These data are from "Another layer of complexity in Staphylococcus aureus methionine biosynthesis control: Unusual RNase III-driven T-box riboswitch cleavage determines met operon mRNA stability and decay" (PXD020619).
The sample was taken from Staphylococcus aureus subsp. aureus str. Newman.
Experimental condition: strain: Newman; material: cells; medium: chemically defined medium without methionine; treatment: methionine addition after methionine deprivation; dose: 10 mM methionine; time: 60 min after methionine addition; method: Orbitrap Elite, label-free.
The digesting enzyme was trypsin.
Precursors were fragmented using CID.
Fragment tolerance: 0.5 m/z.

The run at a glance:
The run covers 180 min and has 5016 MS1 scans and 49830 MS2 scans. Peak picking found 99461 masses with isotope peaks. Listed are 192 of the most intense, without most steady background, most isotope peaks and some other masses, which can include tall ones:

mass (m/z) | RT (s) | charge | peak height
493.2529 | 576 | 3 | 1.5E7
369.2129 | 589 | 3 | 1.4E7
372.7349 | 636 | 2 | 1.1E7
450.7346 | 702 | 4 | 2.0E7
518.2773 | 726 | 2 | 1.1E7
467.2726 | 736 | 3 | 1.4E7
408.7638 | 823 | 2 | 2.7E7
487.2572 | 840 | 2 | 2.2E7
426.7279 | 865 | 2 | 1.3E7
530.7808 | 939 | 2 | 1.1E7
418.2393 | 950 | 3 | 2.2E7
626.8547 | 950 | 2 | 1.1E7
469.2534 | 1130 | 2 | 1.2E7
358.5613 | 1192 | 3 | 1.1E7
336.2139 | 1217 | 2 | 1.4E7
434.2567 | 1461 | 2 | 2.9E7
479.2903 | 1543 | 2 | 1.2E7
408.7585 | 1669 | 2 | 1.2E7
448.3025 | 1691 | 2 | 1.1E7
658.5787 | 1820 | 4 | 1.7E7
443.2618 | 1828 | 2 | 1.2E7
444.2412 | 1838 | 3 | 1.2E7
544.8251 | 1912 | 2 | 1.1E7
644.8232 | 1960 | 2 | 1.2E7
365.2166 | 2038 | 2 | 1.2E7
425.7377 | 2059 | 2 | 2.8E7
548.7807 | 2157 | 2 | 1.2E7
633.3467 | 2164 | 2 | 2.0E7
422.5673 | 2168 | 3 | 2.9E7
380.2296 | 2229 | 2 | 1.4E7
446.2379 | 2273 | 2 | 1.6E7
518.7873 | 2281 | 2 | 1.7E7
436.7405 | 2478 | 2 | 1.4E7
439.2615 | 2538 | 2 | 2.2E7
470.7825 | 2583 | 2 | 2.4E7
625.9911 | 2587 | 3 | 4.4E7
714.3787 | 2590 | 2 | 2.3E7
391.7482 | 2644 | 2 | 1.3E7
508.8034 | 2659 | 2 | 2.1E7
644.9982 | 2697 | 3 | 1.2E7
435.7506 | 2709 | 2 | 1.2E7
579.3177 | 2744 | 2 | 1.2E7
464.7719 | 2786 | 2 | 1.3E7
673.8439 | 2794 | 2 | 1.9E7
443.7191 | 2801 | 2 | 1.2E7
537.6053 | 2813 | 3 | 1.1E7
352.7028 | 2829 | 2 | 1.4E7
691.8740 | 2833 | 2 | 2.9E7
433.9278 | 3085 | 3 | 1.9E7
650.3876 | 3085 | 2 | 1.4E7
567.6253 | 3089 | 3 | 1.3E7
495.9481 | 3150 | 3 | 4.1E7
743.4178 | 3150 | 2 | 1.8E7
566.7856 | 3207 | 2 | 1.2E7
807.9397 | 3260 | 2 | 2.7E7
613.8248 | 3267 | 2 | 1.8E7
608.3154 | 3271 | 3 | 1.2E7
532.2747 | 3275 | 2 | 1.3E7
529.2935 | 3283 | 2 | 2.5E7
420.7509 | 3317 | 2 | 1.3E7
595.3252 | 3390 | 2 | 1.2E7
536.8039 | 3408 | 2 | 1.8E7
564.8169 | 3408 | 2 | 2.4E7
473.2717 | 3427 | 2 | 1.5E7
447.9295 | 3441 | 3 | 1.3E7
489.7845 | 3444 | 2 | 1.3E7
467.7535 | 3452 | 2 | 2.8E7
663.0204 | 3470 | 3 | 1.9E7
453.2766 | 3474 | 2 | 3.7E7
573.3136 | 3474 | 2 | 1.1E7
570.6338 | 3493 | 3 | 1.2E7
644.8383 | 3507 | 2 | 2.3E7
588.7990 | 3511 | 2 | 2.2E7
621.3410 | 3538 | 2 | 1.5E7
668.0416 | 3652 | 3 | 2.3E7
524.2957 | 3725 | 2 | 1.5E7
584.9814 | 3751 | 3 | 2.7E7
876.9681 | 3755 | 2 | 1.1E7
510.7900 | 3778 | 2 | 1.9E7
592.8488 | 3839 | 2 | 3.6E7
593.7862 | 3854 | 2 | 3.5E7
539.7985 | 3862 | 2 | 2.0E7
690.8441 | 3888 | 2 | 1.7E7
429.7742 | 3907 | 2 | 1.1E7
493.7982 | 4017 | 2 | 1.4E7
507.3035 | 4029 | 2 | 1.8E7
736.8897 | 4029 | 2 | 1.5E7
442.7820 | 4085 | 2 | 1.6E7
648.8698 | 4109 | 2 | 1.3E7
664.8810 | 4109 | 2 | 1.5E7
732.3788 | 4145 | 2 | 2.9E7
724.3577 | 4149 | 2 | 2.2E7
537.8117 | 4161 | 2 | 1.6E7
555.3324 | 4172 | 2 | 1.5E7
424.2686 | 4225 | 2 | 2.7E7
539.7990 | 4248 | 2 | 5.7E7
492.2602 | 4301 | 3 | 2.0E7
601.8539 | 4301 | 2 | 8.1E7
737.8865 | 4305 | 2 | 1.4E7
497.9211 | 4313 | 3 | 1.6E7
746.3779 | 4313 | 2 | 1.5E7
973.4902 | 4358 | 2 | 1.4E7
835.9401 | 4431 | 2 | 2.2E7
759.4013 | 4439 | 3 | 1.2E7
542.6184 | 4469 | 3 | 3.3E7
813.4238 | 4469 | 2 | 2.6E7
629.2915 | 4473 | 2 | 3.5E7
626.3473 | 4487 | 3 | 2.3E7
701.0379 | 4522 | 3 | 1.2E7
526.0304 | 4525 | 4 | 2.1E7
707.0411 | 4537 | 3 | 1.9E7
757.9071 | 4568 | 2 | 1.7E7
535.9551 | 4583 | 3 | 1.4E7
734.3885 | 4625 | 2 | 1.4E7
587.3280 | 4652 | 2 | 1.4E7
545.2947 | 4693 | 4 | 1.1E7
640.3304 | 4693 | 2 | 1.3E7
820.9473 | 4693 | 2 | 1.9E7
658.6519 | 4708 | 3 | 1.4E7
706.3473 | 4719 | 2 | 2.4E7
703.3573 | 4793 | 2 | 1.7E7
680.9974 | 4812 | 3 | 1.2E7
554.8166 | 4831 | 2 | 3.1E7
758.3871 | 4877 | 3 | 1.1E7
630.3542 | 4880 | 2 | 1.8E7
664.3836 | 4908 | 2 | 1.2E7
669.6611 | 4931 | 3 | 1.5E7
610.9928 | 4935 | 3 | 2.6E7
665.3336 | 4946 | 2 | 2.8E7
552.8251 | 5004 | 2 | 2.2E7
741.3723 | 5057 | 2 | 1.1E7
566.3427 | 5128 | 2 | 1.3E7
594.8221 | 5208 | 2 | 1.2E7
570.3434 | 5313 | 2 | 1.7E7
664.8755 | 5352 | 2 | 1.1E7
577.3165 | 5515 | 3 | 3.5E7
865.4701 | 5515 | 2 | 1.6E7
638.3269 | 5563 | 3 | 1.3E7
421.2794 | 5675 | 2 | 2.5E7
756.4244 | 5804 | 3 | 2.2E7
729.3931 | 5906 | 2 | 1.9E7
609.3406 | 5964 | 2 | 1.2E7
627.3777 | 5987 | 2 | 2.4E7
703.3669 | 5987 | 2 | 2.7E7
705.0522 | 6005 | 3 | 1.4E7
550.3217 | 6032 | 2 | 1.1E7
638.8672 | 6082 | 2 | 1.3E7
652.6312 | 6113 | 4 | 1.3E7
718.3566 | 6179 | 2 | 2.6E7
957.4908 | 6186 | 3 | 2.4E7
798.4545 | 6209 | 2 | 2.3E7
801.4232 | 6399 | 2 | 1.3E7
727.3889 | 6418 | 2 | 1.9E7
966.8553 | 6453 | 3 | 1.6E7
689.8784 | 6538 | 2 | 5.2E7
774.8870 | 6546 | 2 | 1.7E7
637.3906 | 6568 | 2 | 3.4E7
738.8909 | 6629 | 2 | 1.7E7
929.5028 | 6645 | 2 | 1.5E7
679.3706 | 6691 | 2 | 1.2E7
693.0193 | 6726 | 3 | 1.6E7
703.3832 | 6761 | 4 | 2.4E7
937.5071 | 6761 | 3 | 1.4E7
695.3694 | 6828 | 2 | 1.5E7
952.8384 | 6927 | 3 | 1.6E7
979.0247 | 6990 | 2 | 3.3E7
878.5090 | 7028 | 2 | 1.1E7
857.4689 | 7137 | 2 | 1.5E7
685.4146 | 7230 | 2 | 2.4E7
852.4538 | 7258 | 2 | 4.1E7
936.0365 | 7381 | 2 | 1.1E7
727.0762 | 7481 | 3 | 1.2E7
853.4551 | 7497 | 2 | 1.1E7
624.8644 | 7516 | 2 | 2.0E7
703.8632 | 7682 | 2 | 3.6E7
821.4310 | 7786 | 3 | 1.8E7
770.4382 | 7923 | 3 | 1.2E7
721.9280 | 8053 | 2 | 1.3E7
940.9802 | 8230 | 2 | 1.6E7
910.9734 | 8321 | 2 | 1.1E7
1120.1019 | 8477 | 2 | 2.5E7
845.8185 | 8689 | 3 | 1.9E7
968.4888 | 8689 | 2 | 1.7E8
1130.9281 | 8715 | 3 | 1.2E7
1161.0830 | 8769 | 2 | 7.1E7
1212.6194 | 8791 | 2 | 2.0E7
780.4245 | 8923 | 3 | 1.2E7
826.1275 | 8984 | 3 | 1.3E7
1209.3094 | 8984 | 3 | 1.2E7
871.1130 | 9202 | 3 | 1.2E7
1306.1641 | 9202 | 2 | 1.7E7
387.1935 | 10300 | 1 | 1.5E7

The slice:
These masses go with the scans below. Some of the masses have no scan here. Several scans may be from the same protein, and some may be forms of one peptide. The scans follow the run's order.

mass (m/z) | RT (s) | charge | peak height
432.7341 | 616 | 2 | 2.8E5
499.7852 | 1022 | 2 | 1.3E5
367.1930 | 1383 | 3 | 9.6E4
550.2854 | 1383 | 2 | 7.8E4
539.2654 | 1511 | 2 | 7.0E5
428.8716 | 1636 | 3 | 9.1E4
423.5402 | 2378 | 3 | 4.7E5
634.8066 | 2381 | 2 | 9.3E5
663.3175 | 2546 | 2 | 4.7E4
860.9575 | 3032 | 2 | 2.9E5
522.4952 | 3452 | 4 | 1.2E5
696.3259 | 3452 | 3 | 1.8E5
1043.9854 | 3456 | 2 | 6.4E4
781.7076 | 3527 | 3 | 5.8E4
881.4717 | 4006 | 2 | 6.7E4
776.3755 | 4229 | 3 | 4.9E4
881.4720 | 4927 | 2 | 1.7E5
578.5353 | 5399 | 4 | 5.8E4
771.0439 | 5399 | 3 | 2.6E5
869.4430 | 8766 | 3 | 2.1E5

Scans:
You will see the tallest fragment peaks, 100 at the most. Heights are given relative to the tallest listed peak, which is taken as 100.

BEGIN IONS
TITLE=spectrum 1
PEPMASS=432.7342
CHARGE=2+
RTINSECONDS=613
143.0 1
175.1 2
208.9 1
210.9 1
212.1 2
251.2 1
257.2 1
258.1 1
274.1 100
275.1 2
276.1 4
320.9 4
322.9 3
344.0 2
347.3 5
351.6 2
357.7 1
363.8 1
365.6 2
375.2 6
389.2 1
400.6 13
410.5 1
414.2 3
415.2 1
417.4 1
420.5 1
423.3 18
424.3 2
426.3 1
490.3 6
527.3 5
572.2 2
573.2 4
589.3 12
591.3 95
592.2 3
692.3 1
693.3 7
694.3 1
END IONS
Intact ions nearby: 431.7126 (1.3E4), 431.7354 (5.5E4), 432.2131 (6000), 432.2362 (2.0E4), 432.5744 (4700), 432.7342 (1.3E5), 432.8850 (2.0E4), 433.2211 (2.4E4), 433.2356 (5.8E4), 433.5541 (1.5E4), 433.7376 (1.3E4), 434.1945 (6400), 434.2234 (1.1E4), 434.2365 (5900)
What each peak is:
m/z 175.1: y1+ +R
m/z 274.1: y2+ +V
m/z 490.3: y4+ +TD
m/z 589.3: y5+ +V
m/z 276.1: b2+ +M(ox)K
m/z 375.2: b3+ +V
m/z 591.3: b5+ +TD
m/z 573.2: b5-H2O+
m/z 347.3: a3+
m/z 423.3: prec-H2O++
m/z 592.2: b5+ isotope
Assignment: M(ox)KVTDVR (confident, 99%)

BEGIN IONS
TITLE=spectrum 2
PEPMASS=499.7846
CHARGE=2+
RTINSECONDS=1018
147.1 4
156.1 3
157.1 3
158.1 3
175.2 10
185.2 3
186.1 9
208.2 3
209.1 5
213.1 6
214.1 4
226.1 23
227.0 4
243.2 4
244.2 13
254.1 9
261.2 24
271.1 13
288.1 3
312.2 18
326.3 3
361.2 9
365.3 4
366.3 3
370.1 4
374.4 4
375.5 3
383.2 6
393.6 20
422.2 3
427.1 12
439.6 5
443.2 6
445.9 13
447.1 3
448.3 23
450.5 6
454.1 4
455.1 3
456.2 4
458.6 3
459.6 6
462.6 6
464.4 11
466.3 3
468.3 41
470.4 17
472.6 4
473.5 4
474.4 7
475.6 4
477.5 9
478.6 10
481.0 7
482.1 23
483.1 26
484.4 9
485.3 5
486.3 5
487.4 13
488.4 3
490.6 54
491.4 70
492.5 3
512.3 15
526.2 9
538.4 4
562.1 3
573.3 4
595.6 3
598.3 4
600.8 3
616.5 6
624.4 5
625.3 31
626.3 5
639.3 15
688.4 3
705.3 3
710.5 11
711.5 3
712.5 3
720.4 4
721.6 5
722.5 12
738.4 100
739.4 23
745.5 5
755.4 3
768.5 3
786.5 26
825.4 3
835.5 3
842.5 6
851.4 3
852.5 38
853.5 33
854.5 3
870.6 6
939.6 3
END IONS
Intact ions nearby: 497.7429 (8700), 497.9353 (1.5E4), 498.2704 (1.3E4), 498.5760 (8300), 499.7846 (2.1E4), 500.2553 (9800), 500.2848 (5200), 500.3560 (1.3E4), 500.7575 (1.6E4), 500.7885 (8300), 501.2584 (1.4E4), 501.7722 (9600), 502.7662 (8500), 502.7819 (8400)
What each peak is:
m/z 147.1: y1+ +K
m/z 261.2: y2+ +N
m/z 374.4: y3+ +I
m/z 487.4: y4+ +L
m/z 616.5: y5+ +E
m/z 745.5: y6+ +E
m/z 842.5: y7+ +P
m/z 254.1: b2+ +RP
m/z 383.2: b3+ +E
m/z 512.3: b4+ +E
m/z 625.3: b5+ +L
m/z 738.4: b6+ +I
m/z 852.5: b7+ +N
m/z 243.2: y2-H2O+
m/z 825.4: y7-NH3+
m/z 365.3: b3-H2O+
m/z 720.4: b6-H2O+
m/z 835.5: b7-NH3+
m/z 226.1: a2+
m/z 710.5: a6+
m/z 244.2: y2-NH3+ or y4++
m/z 490.6: prec-H2O++
m/z 488.4: y4+ isotope
m/z 626.3: b5+ isotope
m/z 739.4: b6+ isotope
Assignment: RPEELINK (confident, 99%)

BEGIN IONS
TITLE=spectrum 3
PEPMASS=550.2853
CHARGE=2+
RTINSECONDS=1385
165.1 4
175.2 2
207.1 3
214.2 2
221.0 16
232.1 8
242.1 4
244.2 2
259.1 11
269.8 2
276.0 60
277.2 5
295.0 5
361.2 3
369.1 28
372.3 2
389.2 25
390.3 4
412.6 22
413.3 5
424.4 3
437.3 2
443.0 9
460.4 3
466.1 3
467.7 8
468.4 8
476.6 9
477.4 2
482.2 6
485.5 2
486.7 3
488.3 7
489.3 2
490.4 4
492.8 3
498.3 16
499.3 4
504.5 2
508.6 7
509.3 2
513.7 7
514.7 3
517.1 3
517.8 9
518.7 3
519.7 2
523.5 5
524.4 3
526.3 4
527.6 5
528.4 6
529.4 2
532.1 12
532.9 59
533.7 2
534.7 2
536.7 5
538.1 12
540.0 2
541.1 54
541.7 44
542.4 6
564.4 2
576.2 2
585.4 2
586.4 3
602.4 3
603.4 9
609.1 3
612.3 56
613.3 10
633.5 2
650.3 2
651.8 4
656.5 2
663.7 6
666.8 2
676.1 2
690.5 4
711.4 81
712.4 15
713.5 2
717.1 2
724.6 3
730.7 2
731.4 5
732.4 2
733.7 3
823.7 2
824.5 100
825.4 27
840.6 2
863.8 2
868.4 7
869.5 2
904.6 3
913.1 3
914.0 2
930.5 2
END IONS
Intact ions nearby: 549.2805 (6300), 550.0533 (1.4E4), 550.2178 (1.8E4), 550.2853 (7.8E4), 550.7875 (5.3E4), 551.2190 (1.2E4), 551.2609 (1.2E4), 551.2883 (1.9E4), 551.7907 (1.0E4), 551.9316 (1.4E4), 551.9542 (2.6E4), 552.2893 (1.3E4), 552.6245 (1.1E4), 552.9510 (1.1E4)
What each peak is:
m/z 175.2: y1+ +R
m/z 232.1: y2+ +G
m/z 369.1: y3+ +H
m/z 498.3: y4+ +E
m/z 612.3: y5+ +N
m/z 711.4: y6+ +V
m/z 824.5: y7+ +I
m/z 412.6: y7++
m/z 276.0: b2+ +FQ
m/z 389.2: b3+ +I
m/z 488.3: b4+ +V
m/z 731.4: b6+ +NE
m/z 868.4: b7+ +H
m/z 214.2: y2-H2O+
m/z 259.1: b2-NH3+
m/z 585.4: b5-NH3+
m/z 541.1: prec-H2O++
m/z 390.3: b3+ isotope
m/z 489.3: b4+ isotope
m/z 499.3: y4+ isotope
m/z 613.3: y5+ isotope
m/z 712.4: y6+ isotope
m/z 732.4: b6+ isotope
m/z 825.4: y7+ isotope
m/z 869.5: b7+ isotope
Assignment: FQIVNEHGR (confident, 99%)

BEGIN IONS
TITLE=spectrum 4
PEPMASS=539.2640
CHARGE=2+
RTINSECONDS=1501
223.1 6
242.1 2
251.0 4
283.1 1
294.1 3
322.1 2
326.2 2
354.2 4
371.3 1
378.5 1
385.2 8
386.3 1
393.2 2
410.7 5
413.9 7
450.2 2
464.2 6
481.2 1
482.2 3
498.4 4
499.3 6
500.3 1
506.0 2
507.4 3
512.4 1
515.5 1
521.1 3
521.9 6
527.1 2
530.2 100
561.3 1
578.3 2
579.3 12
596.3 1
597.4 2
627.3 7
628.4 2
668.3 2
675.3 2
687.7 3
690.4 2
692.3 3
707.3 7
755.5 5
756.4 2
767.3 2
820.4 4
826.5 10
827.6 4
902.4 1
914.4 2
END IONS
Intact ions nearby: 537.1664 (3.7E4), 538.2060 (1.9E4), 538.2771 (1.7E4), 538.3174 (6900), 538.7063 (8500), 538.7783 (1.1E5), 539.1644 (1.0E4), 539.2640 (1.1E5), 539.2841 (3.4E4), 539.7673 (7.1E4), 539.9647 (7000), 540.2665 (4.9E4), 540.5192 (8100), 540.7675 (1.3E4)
What each peak is:
m/z 294.1: y2+ +M(ox)K
m/z 393.2: y3+ +V
m/z 464.2: y4+ +A
m/z 579.3: y5+ +D
m/z 707.3: y6+ +Q
m/z 820.4: y7+ +I
m/z 410.7: y7++
m/z 499.3: b4+
m/z 482.2: b4-NH3+
m/z 668.3: b6-NH3+
m/z 530.2: prec-H2O++
m/z 500.3: b4+ isotope
Assignment: QEIQDAVM(ox)K (confident, 99%)

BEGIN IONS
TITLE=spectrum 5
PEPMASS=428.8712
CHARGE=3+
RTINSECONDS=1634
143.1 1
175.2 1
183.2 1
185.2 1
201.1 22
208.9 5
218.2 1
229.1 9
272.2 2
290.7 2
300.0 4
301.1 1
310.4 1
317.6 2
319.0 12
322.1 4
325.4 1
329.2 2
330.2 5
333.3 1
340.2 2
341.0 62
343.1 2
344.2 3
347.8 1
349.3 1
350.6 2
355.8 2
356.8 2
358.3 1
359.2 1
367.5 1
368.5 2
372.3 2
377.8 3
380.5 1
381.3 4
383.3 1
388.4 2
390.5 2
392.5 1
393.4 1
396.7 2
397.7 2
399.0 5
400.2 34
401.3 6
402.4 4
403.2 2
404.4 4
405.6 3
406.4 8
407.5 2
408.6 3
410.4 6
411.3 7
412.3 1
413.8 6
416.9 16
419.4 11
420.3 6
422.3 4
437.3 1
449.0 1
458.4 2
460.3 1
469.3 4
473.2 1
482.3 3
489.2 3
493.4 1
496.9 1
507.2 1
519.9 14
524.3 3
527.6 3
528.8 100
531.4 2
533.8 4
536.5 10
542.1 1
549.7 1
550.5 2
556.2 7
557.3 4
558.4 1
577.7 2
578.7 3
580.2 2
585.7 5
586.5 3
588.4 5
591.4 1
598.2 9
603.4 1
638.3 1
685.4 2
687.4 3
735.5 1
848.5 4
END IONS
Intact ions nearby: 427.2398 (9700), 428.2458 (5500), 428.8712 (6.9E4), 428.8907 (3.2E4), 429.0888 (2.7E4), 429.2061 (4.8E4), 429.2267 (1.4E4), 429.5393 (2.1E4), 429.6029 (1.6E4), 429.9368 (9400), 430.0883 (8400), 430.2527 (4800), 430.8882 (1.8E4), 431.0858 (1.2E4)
What each peak is:
m/z 322.1: y2+ +M(ox)R
m/z 524.3: y4+ +SD
m/z 528.8: y9++
m/z 229.1: b2+ +DI
m/z 381.3: b7++
m/z 482.3: b9++ +SD
m/z 519.9: y9-H2O++
m/z 201.1: a2+
Assignment: DIAHPINSDM(ox)R (confident, 98%)

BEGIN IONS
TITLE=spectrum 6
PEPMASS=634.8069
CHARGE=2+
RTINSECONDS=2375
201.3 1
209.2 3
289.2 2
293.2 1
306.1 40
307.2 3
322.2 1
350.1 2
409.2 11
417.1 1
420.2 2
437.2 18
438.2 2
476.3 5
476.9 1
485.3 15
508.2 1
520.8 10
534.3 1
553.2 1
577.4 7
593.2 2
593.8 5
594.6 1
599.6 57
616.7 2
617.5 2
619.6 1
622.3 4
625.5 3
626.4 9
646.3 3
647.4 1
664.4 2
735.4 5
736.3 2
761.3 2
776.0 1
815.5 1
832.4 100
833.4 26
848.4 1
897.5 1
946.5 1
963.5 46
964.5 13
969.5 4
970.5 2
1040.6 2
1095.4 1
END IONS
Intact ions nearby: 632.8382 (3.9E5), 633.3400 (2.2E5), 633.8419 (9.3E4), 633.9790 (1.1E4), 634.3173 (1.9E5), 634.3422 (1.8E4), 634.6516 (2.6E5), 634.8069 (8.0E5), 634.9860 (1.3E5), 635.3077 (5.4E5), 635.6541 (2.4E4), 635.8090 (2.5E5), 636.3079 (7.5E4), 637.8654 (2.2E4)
Against scan 5, the neutral mass is about 15.99 Da lighter. Moved by the same mass, divided by the ion's charge: scan 5's y2+ to 306.1, y4+ to 508.2, y9++ to 520.8.
What each peak is:
m/z 306.1: y2+ +MR
m/z 508.2: y4+ +SD
m/z 622.3: y5+ +N
m/z 735.4: y6+ +I
m/z 832.4: y7+ +P
m/z 969.5: y8+ +H
m/z 485.3: y8++
m/z 520.8: y9++ +A
m/z 577.4: y10++ +I
m/z 437.2: b4+
m/z 848.4: b8+
m/z 963.5: b9+ +D
m/z 476.3: y8-H2O++
m/z 409.2: a4+
m/z 438.2: b4+ isotope
m/z 736.3: y6+ isotope
m/z 833.4: y7+ isotope
m/z 964.5: b9+ isotope
m/z 970.5: y8+ isotope
Assignment: DIAHPINSDMR (confident, 99%)

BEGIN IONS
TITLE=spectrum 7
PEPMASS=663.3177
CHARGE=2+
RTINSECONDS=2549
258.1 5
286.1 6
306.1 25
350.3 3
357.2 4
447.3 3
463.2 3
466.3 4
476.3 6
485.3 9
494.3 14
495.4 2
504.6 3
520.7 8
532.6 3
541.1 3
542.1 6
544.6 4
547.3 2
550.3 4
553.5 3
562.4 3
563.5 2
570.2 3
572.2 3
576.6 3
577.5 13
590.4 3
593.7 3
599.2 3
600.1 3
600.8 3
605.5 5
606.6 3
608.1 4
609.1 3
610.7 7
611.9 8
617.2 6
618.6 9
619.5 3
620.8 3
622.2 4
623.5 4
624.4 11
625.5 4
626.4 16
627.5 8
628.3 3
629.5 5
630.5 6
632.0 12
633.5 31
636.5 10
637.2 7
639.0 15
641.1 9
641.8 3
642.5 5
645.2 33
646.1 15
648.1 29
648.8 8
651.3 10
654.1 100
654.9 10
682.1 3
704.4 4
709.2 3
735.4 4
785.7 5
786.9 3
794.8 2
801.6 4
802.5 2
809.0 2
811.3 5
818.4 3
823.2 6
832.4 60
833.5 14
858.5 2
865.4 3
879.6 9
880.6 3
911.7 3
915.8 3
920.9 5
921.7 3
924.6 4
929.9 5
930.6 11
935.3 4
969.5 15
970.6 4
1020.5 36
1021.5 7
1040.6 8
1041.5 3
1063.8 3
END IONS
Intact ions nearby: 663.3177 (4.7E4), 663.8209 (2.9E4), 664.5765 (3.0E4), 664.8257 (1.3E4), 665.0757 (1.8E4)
Relative to scan 6, this peptide measures about 57.02 Da heavier. Shared peaks include scan 6's y2+, y5+, y6+, y7+, y8+, y8++ and y10++. Shifted by that mass: that scan's b4+ to 494.3, b9+ to 1020.5.
What each peak is:
m/z 306.1: y2+ +MR
m/z 622.2: y5+ +NSD
m/z 735.4: y6+ +I
m/z 832.4: y7+ +P
m/z 969.5: y8+ +H
m/z 485.3: y8++
m/z 1040.6: y9+ +A
m/z 577.5: y10++ +I
m/z 286.1: b2+ +(cam)-DI
m/z 357.2: b3+ +A
m/z 494.3: b4+ +H
m/z 704.4: b6+ +PI
m/z 818.4: b7+ +N
m/z 1020.5: b9+ +SD
m/z 258.1: a2+
m/z 466.3: a4+
m/z 654.1: prec-H2O++
m/z 495.4: b4+ isotope
m/z 833.5: y7+ isotope
m/z 970.6: y8+ isotope
m/z 1021.5: b9+ isotope
m/z 1041.5: y9+ isotope
Assignment: (cam)-DIAHPINSDMR (possible, 60%) / D(cam)IAHPINSDMR (unlikely, 30%)
Too few site-determining ions to place the modification firmly.

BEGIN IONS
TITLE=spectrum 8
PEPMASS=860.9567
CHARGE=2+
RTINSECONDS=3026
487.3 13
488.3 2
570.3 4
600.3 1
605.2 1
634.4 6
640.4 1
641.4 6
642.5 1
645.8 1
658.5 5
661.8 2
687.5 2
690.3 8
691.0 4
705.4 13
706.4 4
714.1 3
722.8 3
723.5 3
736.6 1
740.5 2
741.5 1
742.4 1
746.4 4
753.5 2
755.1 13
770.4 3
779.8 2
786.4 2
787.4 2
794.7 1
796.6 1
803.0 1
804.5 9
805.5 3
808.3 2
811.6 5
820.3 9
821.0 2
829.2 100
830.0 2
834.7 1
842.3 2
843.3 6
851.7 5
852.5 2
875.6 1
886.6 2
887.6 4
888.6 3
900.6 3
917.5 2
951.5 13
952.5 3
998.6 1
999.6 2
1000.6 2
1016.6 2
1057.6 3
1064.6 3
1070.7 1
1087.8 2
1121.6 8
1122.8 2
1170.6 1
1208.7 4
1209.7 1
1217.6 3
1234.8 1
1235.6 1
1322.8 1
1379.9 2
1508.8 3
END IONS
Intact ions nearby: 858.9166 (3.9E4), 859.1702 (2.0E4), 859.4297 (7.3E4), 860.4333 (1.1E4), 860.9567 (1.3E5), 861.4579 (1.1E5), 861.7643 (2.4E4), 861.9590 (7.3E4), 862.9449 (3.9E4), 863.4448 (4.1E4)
What each peak is:
m/z 487.3: y4+
m/z 634.4: y5+ +M(ox)
m/z 705.4: y6+ +A
m/z 804.5: y7+ +V
m/z 951.5: y8+ +F
m/z 1064.6: y9+ +L
m/z 1121.6: y10+ +G
m/z 1208.7: y11+ +S
m/z 690.3: y13++ +GN
m/z 1508.8: y14+ +E
m/z 755.1: y14++
m/z 811.6: y15++ +I
m/z 770.4: b8+
m/z 917.5: b9+ +F
m/z 1016.6: b10+ +V
m/z 787.4: y7-NH3+
m/z 753.5: b8-NH3+
m/z 900.6: b9-NH3+
m/z 999.6: b10-NH3+
m/z 1217.6: b12-NH3+
m/z 488.3: y4+ isotope
m/z 706.4: y6+ isotope
m/z 805.5: y7+ isotope
m/z 952.5: y8+ isotope
m/z 1000.6: b10-NH3+ isotope
m/z 1122.8: y10+ isotope
m/z 1209.7: y11+ isotope
Assignment: VIEGNSGLFVAM(ox)PSKR (confident, 99%)

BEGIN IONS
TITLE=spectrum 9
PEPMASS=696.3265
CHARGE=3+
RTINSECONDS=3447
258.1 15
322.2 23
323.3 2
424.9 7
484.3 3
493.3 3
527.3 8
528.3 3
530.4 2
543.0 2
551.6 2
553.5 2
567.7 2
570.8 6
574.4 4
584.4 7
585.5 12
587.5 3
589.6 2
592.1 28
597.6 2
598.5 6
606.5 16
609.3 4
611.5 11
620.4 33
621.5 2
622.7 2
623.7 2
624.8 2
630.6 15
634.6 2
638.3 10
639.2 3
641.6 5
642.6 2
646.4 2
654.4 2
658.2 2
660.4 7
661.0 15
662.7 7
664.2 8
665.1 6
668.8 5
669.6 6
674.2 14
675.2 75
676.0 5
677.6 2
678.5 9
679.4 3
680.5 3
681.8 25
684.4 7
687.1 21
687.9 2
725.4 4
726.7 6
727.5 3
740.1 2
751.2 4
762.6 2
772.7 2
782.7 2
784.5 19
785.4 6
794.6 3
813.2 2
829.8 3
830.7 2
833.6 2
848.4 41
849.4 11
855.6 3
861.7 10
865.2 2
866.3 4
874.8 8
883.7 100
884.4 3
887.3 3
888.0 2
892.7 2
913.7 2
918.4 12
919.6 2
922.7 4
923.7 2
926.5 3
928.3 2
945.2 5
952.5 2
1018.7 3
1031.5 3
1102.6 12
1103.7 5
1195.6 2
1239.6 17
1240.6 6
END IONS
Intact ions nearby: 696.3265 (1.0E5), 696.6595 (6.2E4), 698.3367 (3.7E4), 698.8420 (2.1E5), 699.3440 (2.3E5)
Against scan 5, the neutral mass is about 802.37 Da heavier. Recurring here: that scan's y2+. Shifted by that mass, divided by the ion's charge: scan 5's b2+ to 1031.5 (b9+ here), b9++ to 883.7 (b16++ here).
What each peak is:
m/z 322.2: y2+ +M(ox)R
m/z 638.3: y5+ +NSD
m/z 848.4: y7+ +PI
m/z 585.5: y10++ +IAH
m/z 592.1: y15+++
m/z 630.6: y16+++ +D
m/z 918.4: b8+
m/z 1031.5: b9+ +I
m/z 1102.6: b10+ +A
m/z 1239.6: b11+ +H
m/z 620.4: b11++
m/z 725.4: b13++ +PI
m/z 883.7: b16++ +NSD
m/z 611.5: b11-H2O++
m/z 639.2: y5+ isotope
m/z 849.4: y7+ isotope
m/z 919.6: b8+ isotope
m/z 1103.7: b10+ isotope
m/z 1240.6: b11+ isotope
Assignment: TPDGEFRDIAHPINSDM(ox)R (confident, 99%)

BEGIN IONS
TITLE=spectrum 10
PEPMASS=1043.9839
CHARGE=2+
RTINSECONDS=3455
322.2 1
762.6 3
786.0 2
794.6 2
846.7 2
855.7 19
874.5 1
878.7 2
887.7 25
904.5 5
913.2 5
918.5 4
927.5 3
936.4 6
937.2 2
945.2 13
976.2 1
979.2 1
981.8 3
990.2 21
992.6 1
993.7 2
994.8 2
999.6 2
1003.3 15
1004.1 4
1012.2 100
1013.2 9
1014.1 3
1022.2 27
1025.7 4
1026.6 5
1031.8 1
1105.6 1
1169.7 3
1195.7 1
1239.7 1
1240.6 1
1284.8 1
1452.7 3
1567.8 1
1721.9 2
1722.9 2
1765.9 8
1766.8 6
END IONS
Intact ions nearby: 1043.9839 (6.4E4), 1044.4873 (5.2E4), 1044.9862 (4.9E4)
Same neutral mass as scan 9, at another charge and at about the same time. Recurring here: scan 9's b8+, b11+ and y2+.
What each peak is:
m/z 322.2: y2+ +M(ox)R
m/z 1169.7: y10+
m/z 794.6: y13++ +FRD
m/z 887.7: y15++ +GE
m/z 945.2: y16++ +D
m/z 918.5: b8+
m/z 1239.7: b11+ +IAH
m/z 1765.9: b16+
m/z 878.7: y15-H2O++
m/z 1240.6: b11+ isotope
m/z 1766.8: b16+ isotope
Assignment: TPDGEFRDIAHPINSDM(ox)R (confident, 99%)

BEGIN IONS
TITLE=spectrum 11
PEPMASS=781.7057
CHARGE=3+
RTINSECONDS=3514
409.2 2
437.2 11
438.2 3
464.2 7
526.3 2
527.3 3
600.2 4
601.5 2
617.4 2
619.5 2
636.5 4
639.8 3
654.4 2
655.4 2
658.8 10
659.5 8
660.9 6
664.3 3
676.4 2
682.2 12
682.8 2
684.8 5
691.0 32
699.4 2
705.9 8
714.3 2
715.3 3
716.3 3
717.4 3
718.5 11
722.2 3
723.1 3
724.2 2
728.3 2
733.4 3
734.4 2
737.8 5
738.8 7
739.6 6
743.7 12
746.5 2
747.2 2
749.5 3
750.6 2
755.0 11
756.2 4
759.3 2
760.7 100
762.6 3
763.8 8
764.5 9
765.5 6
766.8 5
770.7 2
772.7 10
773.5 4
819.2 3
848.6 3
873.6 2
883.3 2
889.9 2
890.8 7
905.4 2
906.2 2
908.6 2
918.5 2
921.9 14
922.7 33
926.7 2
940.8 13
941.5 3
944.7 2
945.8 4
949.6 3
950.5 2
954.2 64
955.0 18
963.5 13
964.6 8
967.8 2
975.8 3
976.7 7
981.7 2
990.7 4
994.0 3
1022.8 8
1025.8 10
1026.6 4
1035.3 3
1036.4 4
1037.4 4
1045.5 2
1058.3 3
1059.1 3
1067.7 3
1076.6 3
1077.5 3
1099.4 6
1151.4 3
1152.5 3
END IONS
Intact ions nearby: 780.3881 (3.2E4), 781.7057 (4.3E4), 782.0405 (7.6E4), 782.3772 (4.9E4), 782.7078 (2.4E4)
What each peak is:
m/z 464.2: y4+
m/z 691.0: y11++
m/z 954.2: y16++
m/z 743.7: y19+++ +IAH
m/z 437.2: b4+
m/z 963.5: b9+
m/z 940.8: b16++
m/z 1025.8: b18++ +AV
m/z 682.2: y17+++ or y11-H2O++
m/z 438.2: b4+ isotope
m/z 964.6: b9+ isotope
Assignment: DIAHPINSDM(ox)RQEIQDAVM(ox)K (confident, 99%)

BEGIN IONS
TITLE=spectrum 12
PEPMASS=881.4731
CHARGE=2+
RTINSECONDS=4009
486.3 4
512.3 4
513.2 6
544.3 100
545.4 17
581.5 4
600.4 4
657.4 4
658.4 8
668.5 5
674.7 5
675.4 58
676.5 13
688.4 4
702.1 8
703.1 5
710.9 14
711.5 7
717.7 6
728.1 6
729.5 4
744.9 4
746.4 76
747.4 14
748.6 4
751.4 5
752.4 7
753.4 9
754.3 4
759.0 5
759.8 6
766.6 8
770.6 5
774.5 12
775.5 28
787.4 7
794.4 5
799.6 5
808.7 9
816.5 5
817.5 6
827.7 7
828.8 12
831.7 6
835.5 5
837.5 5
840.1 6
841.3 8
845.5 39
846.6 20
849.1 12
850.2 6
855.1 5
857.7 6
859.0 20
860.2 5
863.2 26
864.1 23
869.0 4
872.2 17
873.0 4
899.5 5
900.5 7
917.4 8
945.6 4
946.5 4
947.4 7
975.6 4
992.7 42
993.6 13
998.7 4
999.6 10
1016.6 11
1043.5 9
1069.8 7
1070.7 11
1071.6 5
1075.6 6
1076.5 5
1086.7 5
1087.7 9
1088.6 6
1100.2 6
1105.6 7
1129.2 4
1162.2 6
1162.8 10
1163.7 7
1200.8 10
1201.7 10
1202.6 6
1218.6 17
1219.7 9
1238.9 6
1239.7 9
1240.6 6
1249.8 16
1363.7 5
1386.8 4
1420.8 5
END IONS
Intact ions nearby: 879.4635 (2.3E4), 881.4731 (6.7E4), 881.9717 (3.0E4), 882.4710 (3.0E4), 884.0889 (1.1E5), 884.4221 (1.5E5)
Compared with scan 8, this peptide measures about 41.03 Da heavier. Recurring here: scan 8's b9+ and b10+. Moved by the same mass: that scan's y5+ to 675.4, y6+ to 746.4, y7+ to 845.5, y8+ to 992.7, y9+ to 1105.6.
What each peak is:
m/z 544.3: y4+
m/z 675.4: y5+ +M
m/z 746.4: y6+ +A
m/z 845.5: y7+ +V
m/z 992.7: y8+ +F
m/z 1105.6: y9+ +L
m/z 1162.8: y10+ +G
m/z 1249.8: y11+ +S
m/z 1363.7: y12+ +N
m/z 1420.8: y13+ +G
m/z 710.9: y13++
m/z 775.5: y14++ +E
m/z 513.2: b5+
m/z 600.4: b6+ +S
m/z 917.4: b9+ +GLF
m/z 1016.6: b10+ +V
m/z 1087.7: b11+ +A
m/z 1218.6: b12+ +M
m/z 658.4: y5-NH3+
m/z 975.6: y8-NH3+
m/z 752.4: b8-H2O+
m/z 753.4: b8-NH3+
m/z 899.5: b9-H2O+
m/z 900.5: b9-NH3+
m/z 999.6: b10-NH3+
m/z 1070.7: b11-NH3+
m/z 1200.8: b12-H2O+
m/z 1201.7: b12-NH3+
m/z 545.4: y4+ isotope
m/z 676.5: y5+ isotope
m/z 747.4: y6+ isotope
m/z 754.3: b8-NH3+ isotope
m/z 846.6: y7+ isotope
m/z 993.6: y8+ isotope
m/z 1071.6: b11-NH3+ isotope
m/z 1163.7: y10+ isotope
m/z 1202.6: b12-NH3+ isotope
m/z 1219.7: b12+ isotope
Assignment: VIEGNSGLFVAMPSK(cam)R (likely, 70%)

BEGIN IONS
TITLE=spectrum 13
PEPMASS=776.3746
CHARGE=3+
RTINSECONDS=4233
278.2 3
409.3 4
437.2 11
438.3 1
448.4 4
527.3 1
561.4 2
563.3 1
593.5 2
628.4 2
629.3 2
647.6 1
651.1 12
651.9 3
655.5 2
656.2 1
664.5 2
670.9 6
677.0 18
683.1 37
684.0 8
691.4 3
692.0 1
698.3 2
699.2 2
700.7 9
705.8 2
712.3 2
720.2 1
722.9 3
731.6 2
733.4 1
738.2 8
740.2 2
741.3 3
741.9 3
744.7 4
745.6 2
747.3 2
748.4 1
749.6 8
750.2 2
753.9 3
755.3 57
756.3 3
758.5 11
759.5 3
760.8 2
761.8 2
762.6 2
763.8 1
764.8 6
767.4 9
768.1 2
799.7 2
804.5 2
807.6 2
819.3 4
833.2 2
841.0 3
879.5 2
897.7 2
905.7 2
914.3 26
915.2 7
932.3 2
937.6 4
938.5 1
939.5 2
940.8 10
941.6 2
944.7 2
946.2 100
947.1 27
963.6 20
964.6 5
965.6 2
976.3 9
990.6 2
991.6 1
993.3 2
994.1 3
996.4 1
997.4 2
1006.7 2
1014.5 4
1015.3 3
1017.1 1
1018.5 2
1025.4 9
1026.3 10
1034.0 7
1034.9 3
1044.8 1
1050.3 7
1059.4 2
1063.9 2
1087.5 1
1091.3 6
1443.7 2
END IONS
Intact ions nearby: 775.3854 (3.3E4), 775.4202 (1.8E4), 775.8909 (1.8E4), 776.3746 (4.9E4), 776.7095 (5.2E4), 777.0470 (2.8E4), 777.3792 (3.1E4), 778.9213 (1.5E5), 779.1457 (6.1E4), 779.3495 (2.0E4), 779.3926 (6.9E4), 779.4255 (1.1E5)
Compared with scan 11, this peptide measures about 15.99 Da lighter. Recurring here: scan 11's b4+, b9+, b16++ and b18++. Shifted by that mass, divided by the ion's charge: scan 11's y4+ to 448.4, y11++ to 683.1, y16++ to 946.2, y19+++ to 738.2.
What each peak is:
m/z 278.2: y2+ +MK
m/z 448.4: y4+ +AV
m/z 691.4: y6+ +QD
m/z 804.5: y7+ +I
m/z 683.1: y11++
m/z 841.0: y14++ +NSD
m/z 946.2: y16++ +PI
m/z 1014.5: y17++ +H
m/z 677.0: y17+++
m/z 1050.3: y18++ +A
m/z 700.7: y18+++
m/z 738.2: y19+++ +I
m/z 437.2: b4+
m/z 963.6: b9+
m/z 940.8: b16++
m/z 976.3: b17++ +A
m/z 651.1: b17+++
m/z 1025.4: b18++ +V
m/z 438.3: b4+ isotope
m/z 964.6: b9+ isotope
Assignment: DIAHPINSDM(ox)RQEIQDAVMK (confident, 99%)

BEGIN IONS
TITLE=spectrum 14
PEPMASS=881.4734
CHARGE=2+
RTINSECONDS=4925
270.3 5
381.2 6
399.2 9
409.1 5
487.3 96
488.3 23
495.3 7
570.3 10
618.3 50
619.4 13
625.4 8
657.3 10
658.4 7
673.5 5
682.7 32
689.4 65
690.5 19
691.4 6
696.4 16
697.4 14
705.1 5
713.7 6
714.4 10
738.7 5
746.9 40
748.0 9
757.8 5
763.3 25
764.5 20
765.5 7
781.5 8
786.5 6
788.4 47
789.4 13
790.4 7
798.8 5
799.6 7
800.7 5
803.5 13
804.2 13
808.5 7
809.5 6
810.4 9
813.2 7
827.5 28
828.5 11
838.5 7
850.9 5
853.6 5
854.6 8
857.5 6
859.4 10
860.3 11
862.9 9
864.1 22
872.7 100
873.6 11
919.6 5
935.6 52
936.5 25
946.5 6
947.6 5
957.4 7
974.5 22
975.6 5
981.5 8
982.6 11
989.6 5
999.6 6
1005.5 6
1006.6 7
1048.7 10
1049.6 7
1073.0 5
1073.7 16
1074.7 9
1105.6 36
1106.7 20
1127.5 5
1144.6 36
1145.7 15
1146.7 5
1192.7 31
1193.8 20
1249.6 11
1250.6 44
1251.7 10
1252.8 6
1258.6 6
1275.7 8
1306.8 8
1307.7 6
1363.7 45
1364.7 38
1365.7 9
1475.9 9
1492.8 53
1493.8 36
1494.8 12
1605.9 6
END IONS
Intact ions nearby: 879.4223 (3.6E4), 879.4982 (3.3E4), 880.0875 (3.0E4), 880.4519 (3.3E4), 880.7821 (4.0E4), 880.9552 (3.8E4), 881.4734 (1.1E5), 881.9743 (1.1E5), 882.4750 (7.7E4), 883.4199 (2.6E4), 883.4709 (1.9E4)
What each peak is:
m/z 487.3: y4+
m/z 618.3: y5+ +M
m/z 689.4: y6+ +A
m/z 788.4: y7+ +V
m/z 935.6: y8+ +F
m/z 1048.7: y9+ +L
m/z 1105.6: y10+ +G
m/z 1192.7: y11+ +S
m/z 1306.8: y12+ +N
m/z 1363.7: y13+ +G
m/z 682.7: y13++
m/z 1492.8: y14+ +E
m/z 746.9: y14++
m/z 1605.9: y15+ +I
m/z 803.5: y15++
m/z 270.3: b2+ +(cam)-VI
m/z 399.2: b3+ +E
m/z 570.3: b5+ +GN
m/z 657.3: b6+ +S
m/z 714.4: b7+ +G
m/z 827.5: b8+ +L
m/z 974.5: b9+ +F
m/z 1073.7: b10+ +V
m/z 1144.6: b11+ +A
m/z 1275.7: b12+ +M
m/z 381.2: b3-H2O+
m/z 696.4: b7-H2O+
m/z 810.4: b8-NH3+
m/z 957.4: b9-NH3+
m/z 1127.5: b11-NH3+
m/z 1258.6: b12-NH3+
m/z 946.5: a9+
m/z 872.7: prec-H2O++
m/z 488.3: y4+ isotope
m/z 619.4: y5+ isotope
m/z 690.5: y6+ isotope
m/z 789.4: y7+ isotope
m/z 828.5: b8+ isotope
m/z 936.5: y8+ isotope
m/z 975.6: b9+ isotope
m/z 1049.6: y9+ isotope
m/z 1074.7: b10+ isotope
m/z 1106.7: y10+ isotope
m/z 1145.7: b11+ isotope
m/z 1193.8: y11+ isotope
m/z 1307.7: y12+ isotope
m/z 1364.7: y13+ isotope
m/z 1493.8: y14+ isotope
Assignment: (cam)-VIEGNSGLFVAMPSKR (likely, 65%)

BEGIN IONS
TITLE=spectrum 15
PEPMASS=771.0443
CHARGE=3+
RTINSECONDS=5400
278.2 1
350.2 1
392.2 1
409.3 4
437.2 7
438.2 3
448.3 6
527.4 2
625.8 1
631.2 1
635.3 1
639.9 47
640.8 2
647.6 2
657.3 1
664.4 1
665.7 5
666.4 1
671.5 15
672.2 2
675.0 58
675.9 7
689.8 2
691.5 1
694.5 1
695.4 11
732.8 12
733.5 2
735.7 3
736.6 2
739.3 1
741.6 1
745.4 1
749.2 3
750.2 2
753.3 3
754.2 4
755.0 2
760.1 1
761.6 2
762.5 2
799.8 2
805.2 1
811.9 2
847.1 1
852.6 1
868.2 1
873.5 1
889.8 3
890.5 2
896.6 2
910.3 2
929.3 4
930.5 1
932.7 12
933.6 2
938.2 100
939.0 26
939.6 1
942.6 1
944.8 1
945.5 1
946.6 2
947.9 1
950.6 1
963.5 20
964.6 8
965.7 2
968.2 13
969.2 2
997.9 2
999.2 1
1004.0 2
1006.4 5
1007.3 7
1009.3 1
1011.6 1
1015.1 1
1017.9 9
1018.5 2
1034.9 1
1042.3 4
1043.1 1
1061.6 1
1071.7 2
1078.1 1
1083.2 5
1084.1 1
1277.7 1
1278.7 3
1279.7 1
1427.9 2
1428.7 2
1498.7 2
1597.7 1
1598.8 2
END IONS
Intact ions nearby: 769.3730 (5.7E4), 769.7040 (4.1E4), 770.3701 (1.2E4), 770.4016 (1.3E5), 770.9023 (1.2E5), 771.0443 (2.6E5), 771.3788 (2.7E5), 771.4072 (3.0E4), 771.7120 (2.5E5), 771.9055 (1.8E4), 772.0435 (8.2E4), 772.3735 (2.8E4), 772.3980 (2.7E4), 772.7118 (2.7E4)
Against scan 13, the neutral mass is about 15.99 Da lighter. Shared peaks include that scan's b4+, b9+ and y4+. Moved by the same mass, divided by the ion's charge: that scan's b16++ to 932.7, b17++ to 968.2, b18++ to 1017.9, y11++ to 675.0, y16++ to 938.2.
What each peak is:
m/z 448.3: y4+
m/z 675.0: y11++
m/z 889.8: y15++
m/z 938.2: y16++ +P
m/z 1006.4: y17++ +H
m/z 671.5: y17+++
m/z 1042.3: y18++ +A
m/z 695.4: y18+++
m/z 437.2: b4+
m/z 963.5: b9+
m/z 932.7: b16++
m/z 968.2: b17++ +A
m/z 1017.9: b18++ +V
m/z 1083.2: b19++ +M
m/z 946.6: b9-NH3+
m/z 639.9: b17-H2O+++
m/z 409.3: a4+
m/z 733.5: a7+
m/z 732.8: y12++ or y19+++
m/z 964.6: b9+ isotope
Assignment: DIAHPINSDMRQEIQDAVMK (confident, 99%)

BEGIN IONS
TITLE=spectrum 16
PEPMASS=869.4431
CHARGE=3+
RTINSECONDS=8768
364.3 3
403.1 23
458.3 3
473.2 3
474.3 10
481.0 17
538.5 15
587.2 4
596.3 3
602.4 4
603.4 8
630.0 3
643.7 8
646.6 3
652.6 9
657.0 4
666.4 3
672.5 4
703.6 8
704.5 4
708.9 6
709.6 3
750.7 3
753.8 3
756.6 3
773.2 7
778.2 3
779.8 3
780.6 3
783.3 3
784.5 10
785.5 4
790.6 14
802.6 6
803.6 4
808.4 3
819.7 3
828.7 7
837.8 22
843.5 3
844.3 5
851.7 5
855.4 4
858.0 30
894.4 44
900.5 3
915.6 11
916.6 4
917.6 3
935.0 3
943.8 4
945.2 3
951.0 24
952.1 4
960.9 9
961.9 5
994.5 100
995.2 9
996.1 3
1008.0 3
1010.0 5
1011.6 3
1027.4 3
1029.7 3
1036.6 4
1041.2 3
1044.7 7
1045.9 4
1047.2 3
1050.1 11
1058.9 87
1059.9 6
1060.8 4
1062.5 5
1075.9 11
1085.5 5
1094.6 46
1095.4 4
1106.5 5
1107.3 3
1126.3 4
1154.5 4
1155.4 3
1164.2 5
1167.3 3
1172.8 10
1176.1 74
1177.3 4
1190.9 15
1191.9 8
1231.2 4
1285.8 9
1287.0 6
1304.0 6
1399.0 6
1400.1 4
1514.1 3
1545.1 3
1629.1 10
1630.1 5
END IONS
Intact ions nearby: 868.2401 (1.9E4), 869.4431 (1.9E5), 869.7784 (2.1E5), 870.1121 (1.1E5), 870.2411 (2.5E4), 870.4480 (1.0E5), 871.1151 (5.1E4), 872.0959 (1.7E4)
What each peak is:
m/z 646.6: y5+
m/z 703.6: y6+ +G
m/z 790.6: y7+ +S
m/z 960.9: y9+ +GL
m/z 481.0: y9++
m/z 1075.9: y10+ +D
m/z 538.5: y10++
m/z 1545.1: y14+
m/z 773.2: y14++
m/z 837.8: y15++ +E
m/z 894.4: y16++ +L
m/z 951.0: y17++ +L
m/z 994.5: y18++ +S
m/z 1058.9: y19++ +E
m/z 1176.1: y21++ +YA
m/z 784.5: y21+++
m/z 603.4: b5-NH3+
m/z 802.6: b7-H2O+
m/z 915.6: b8-H2O+
m/z 1629.1: b14-H2O+
m/z 643.7: b11-H2O++ or y12-H2O++
m/z 652.6: y12++ or b11++
m/z 1172.8: b10-H2O+ or y11-H2O+
m/z 1190.9: y11+ or b10+
m/z 1285.8: b11-H2O+ or y12-H2O+
m/z 704.5: y6+ isotope
m/z 916.6: b8-H2O+ isotope
m/z 961.9: y9+ isotope
m/z 1630.1: b14-H2O+ isotope
Assignment: QQYAESLLEQLIDDGLSGEELKK (confident, 99%)

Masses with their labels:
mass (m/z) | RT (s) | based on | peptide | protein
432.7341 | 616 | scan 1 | M(ox)KVTDVR | spoVG
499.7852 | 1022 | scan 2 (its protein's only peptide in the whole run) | RPEELINK | fruA (rests on one peptide)
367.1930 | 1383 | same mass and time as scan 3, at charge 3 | FQIVNEHGR | Uncharacterized protein (A0A0H3K9L8)
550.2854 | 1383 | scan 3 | FQIVNEHGR | Uncharacterized protein (A0A0H3K9L8)
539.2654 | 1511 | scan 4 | QEIQDAVM(ox)K | spoVG
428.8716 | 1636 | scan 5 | DIAHPINSDM(ox)R | spoVG
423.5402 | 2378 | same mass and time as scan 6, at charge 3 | DIAHPINSDMR | spoVG
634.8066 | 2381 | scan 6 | DIAHPINSDMR | spoVG
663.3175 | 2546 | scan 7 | (cam)-DIAHPINSDMR (site uncertain) | spoVG
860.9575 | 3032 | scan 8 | VIEGNSGLFVAM(ox)PSKR | spoVG
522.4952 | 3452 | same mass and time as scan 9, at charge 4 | TPDGEFRDIAHPINSDM(ox)R | spoVG
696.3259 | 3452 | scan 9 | TPDGEFRDIAHPINSDM(ox)R | spoVG
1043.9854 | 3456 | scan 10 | TPDGEFRDIAHPINSDM(ox)R | spoVG
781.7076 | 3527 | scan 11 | DIAHPINSDM(ox)RQEIQDAVM(ox)K | spoVG
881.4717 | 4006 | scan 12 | VIEGNSGLFVAMPSK(cam)R (uncertain) | spoVG, if the peptide is right
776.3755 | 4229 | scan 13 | DIAHPINSDM(ox)RQEIQDAVMK | spoVG
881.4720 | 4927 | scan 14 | (cam)-VIEGNSGLFVAMPSKR (uncertain) | spoVG, if the peptide is right
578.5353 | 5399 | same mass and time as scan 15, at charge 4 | DIAHPINSDMRQEIQDAVMK | spoVG
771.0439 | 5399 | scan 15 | DIAHPINSDMRQEIQDAVMK | spoVG
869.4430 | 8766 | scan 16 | QQYAESLLEQLIDDGLSGEELKK | Uncharacterized protein (A0A0H3K9L8)

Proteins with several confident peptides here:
- Scans 1, 4, 5, 6, 7, 8, 9, 10, 11, 13 and 15: 6 peptides of Putative septation protein SpoVG (spoVG, A6QEF1). These scans cover residues 1-7 and 36-78 of its 100 residues. Scans 12 and 14 may belong here too.
- Scans 3 and 16: 2 peptides of Uncharacterized protein (NWMN_2002, A0A0H3K9L8). These scans cover residues 30-38 and 126-148 of its 167 residues.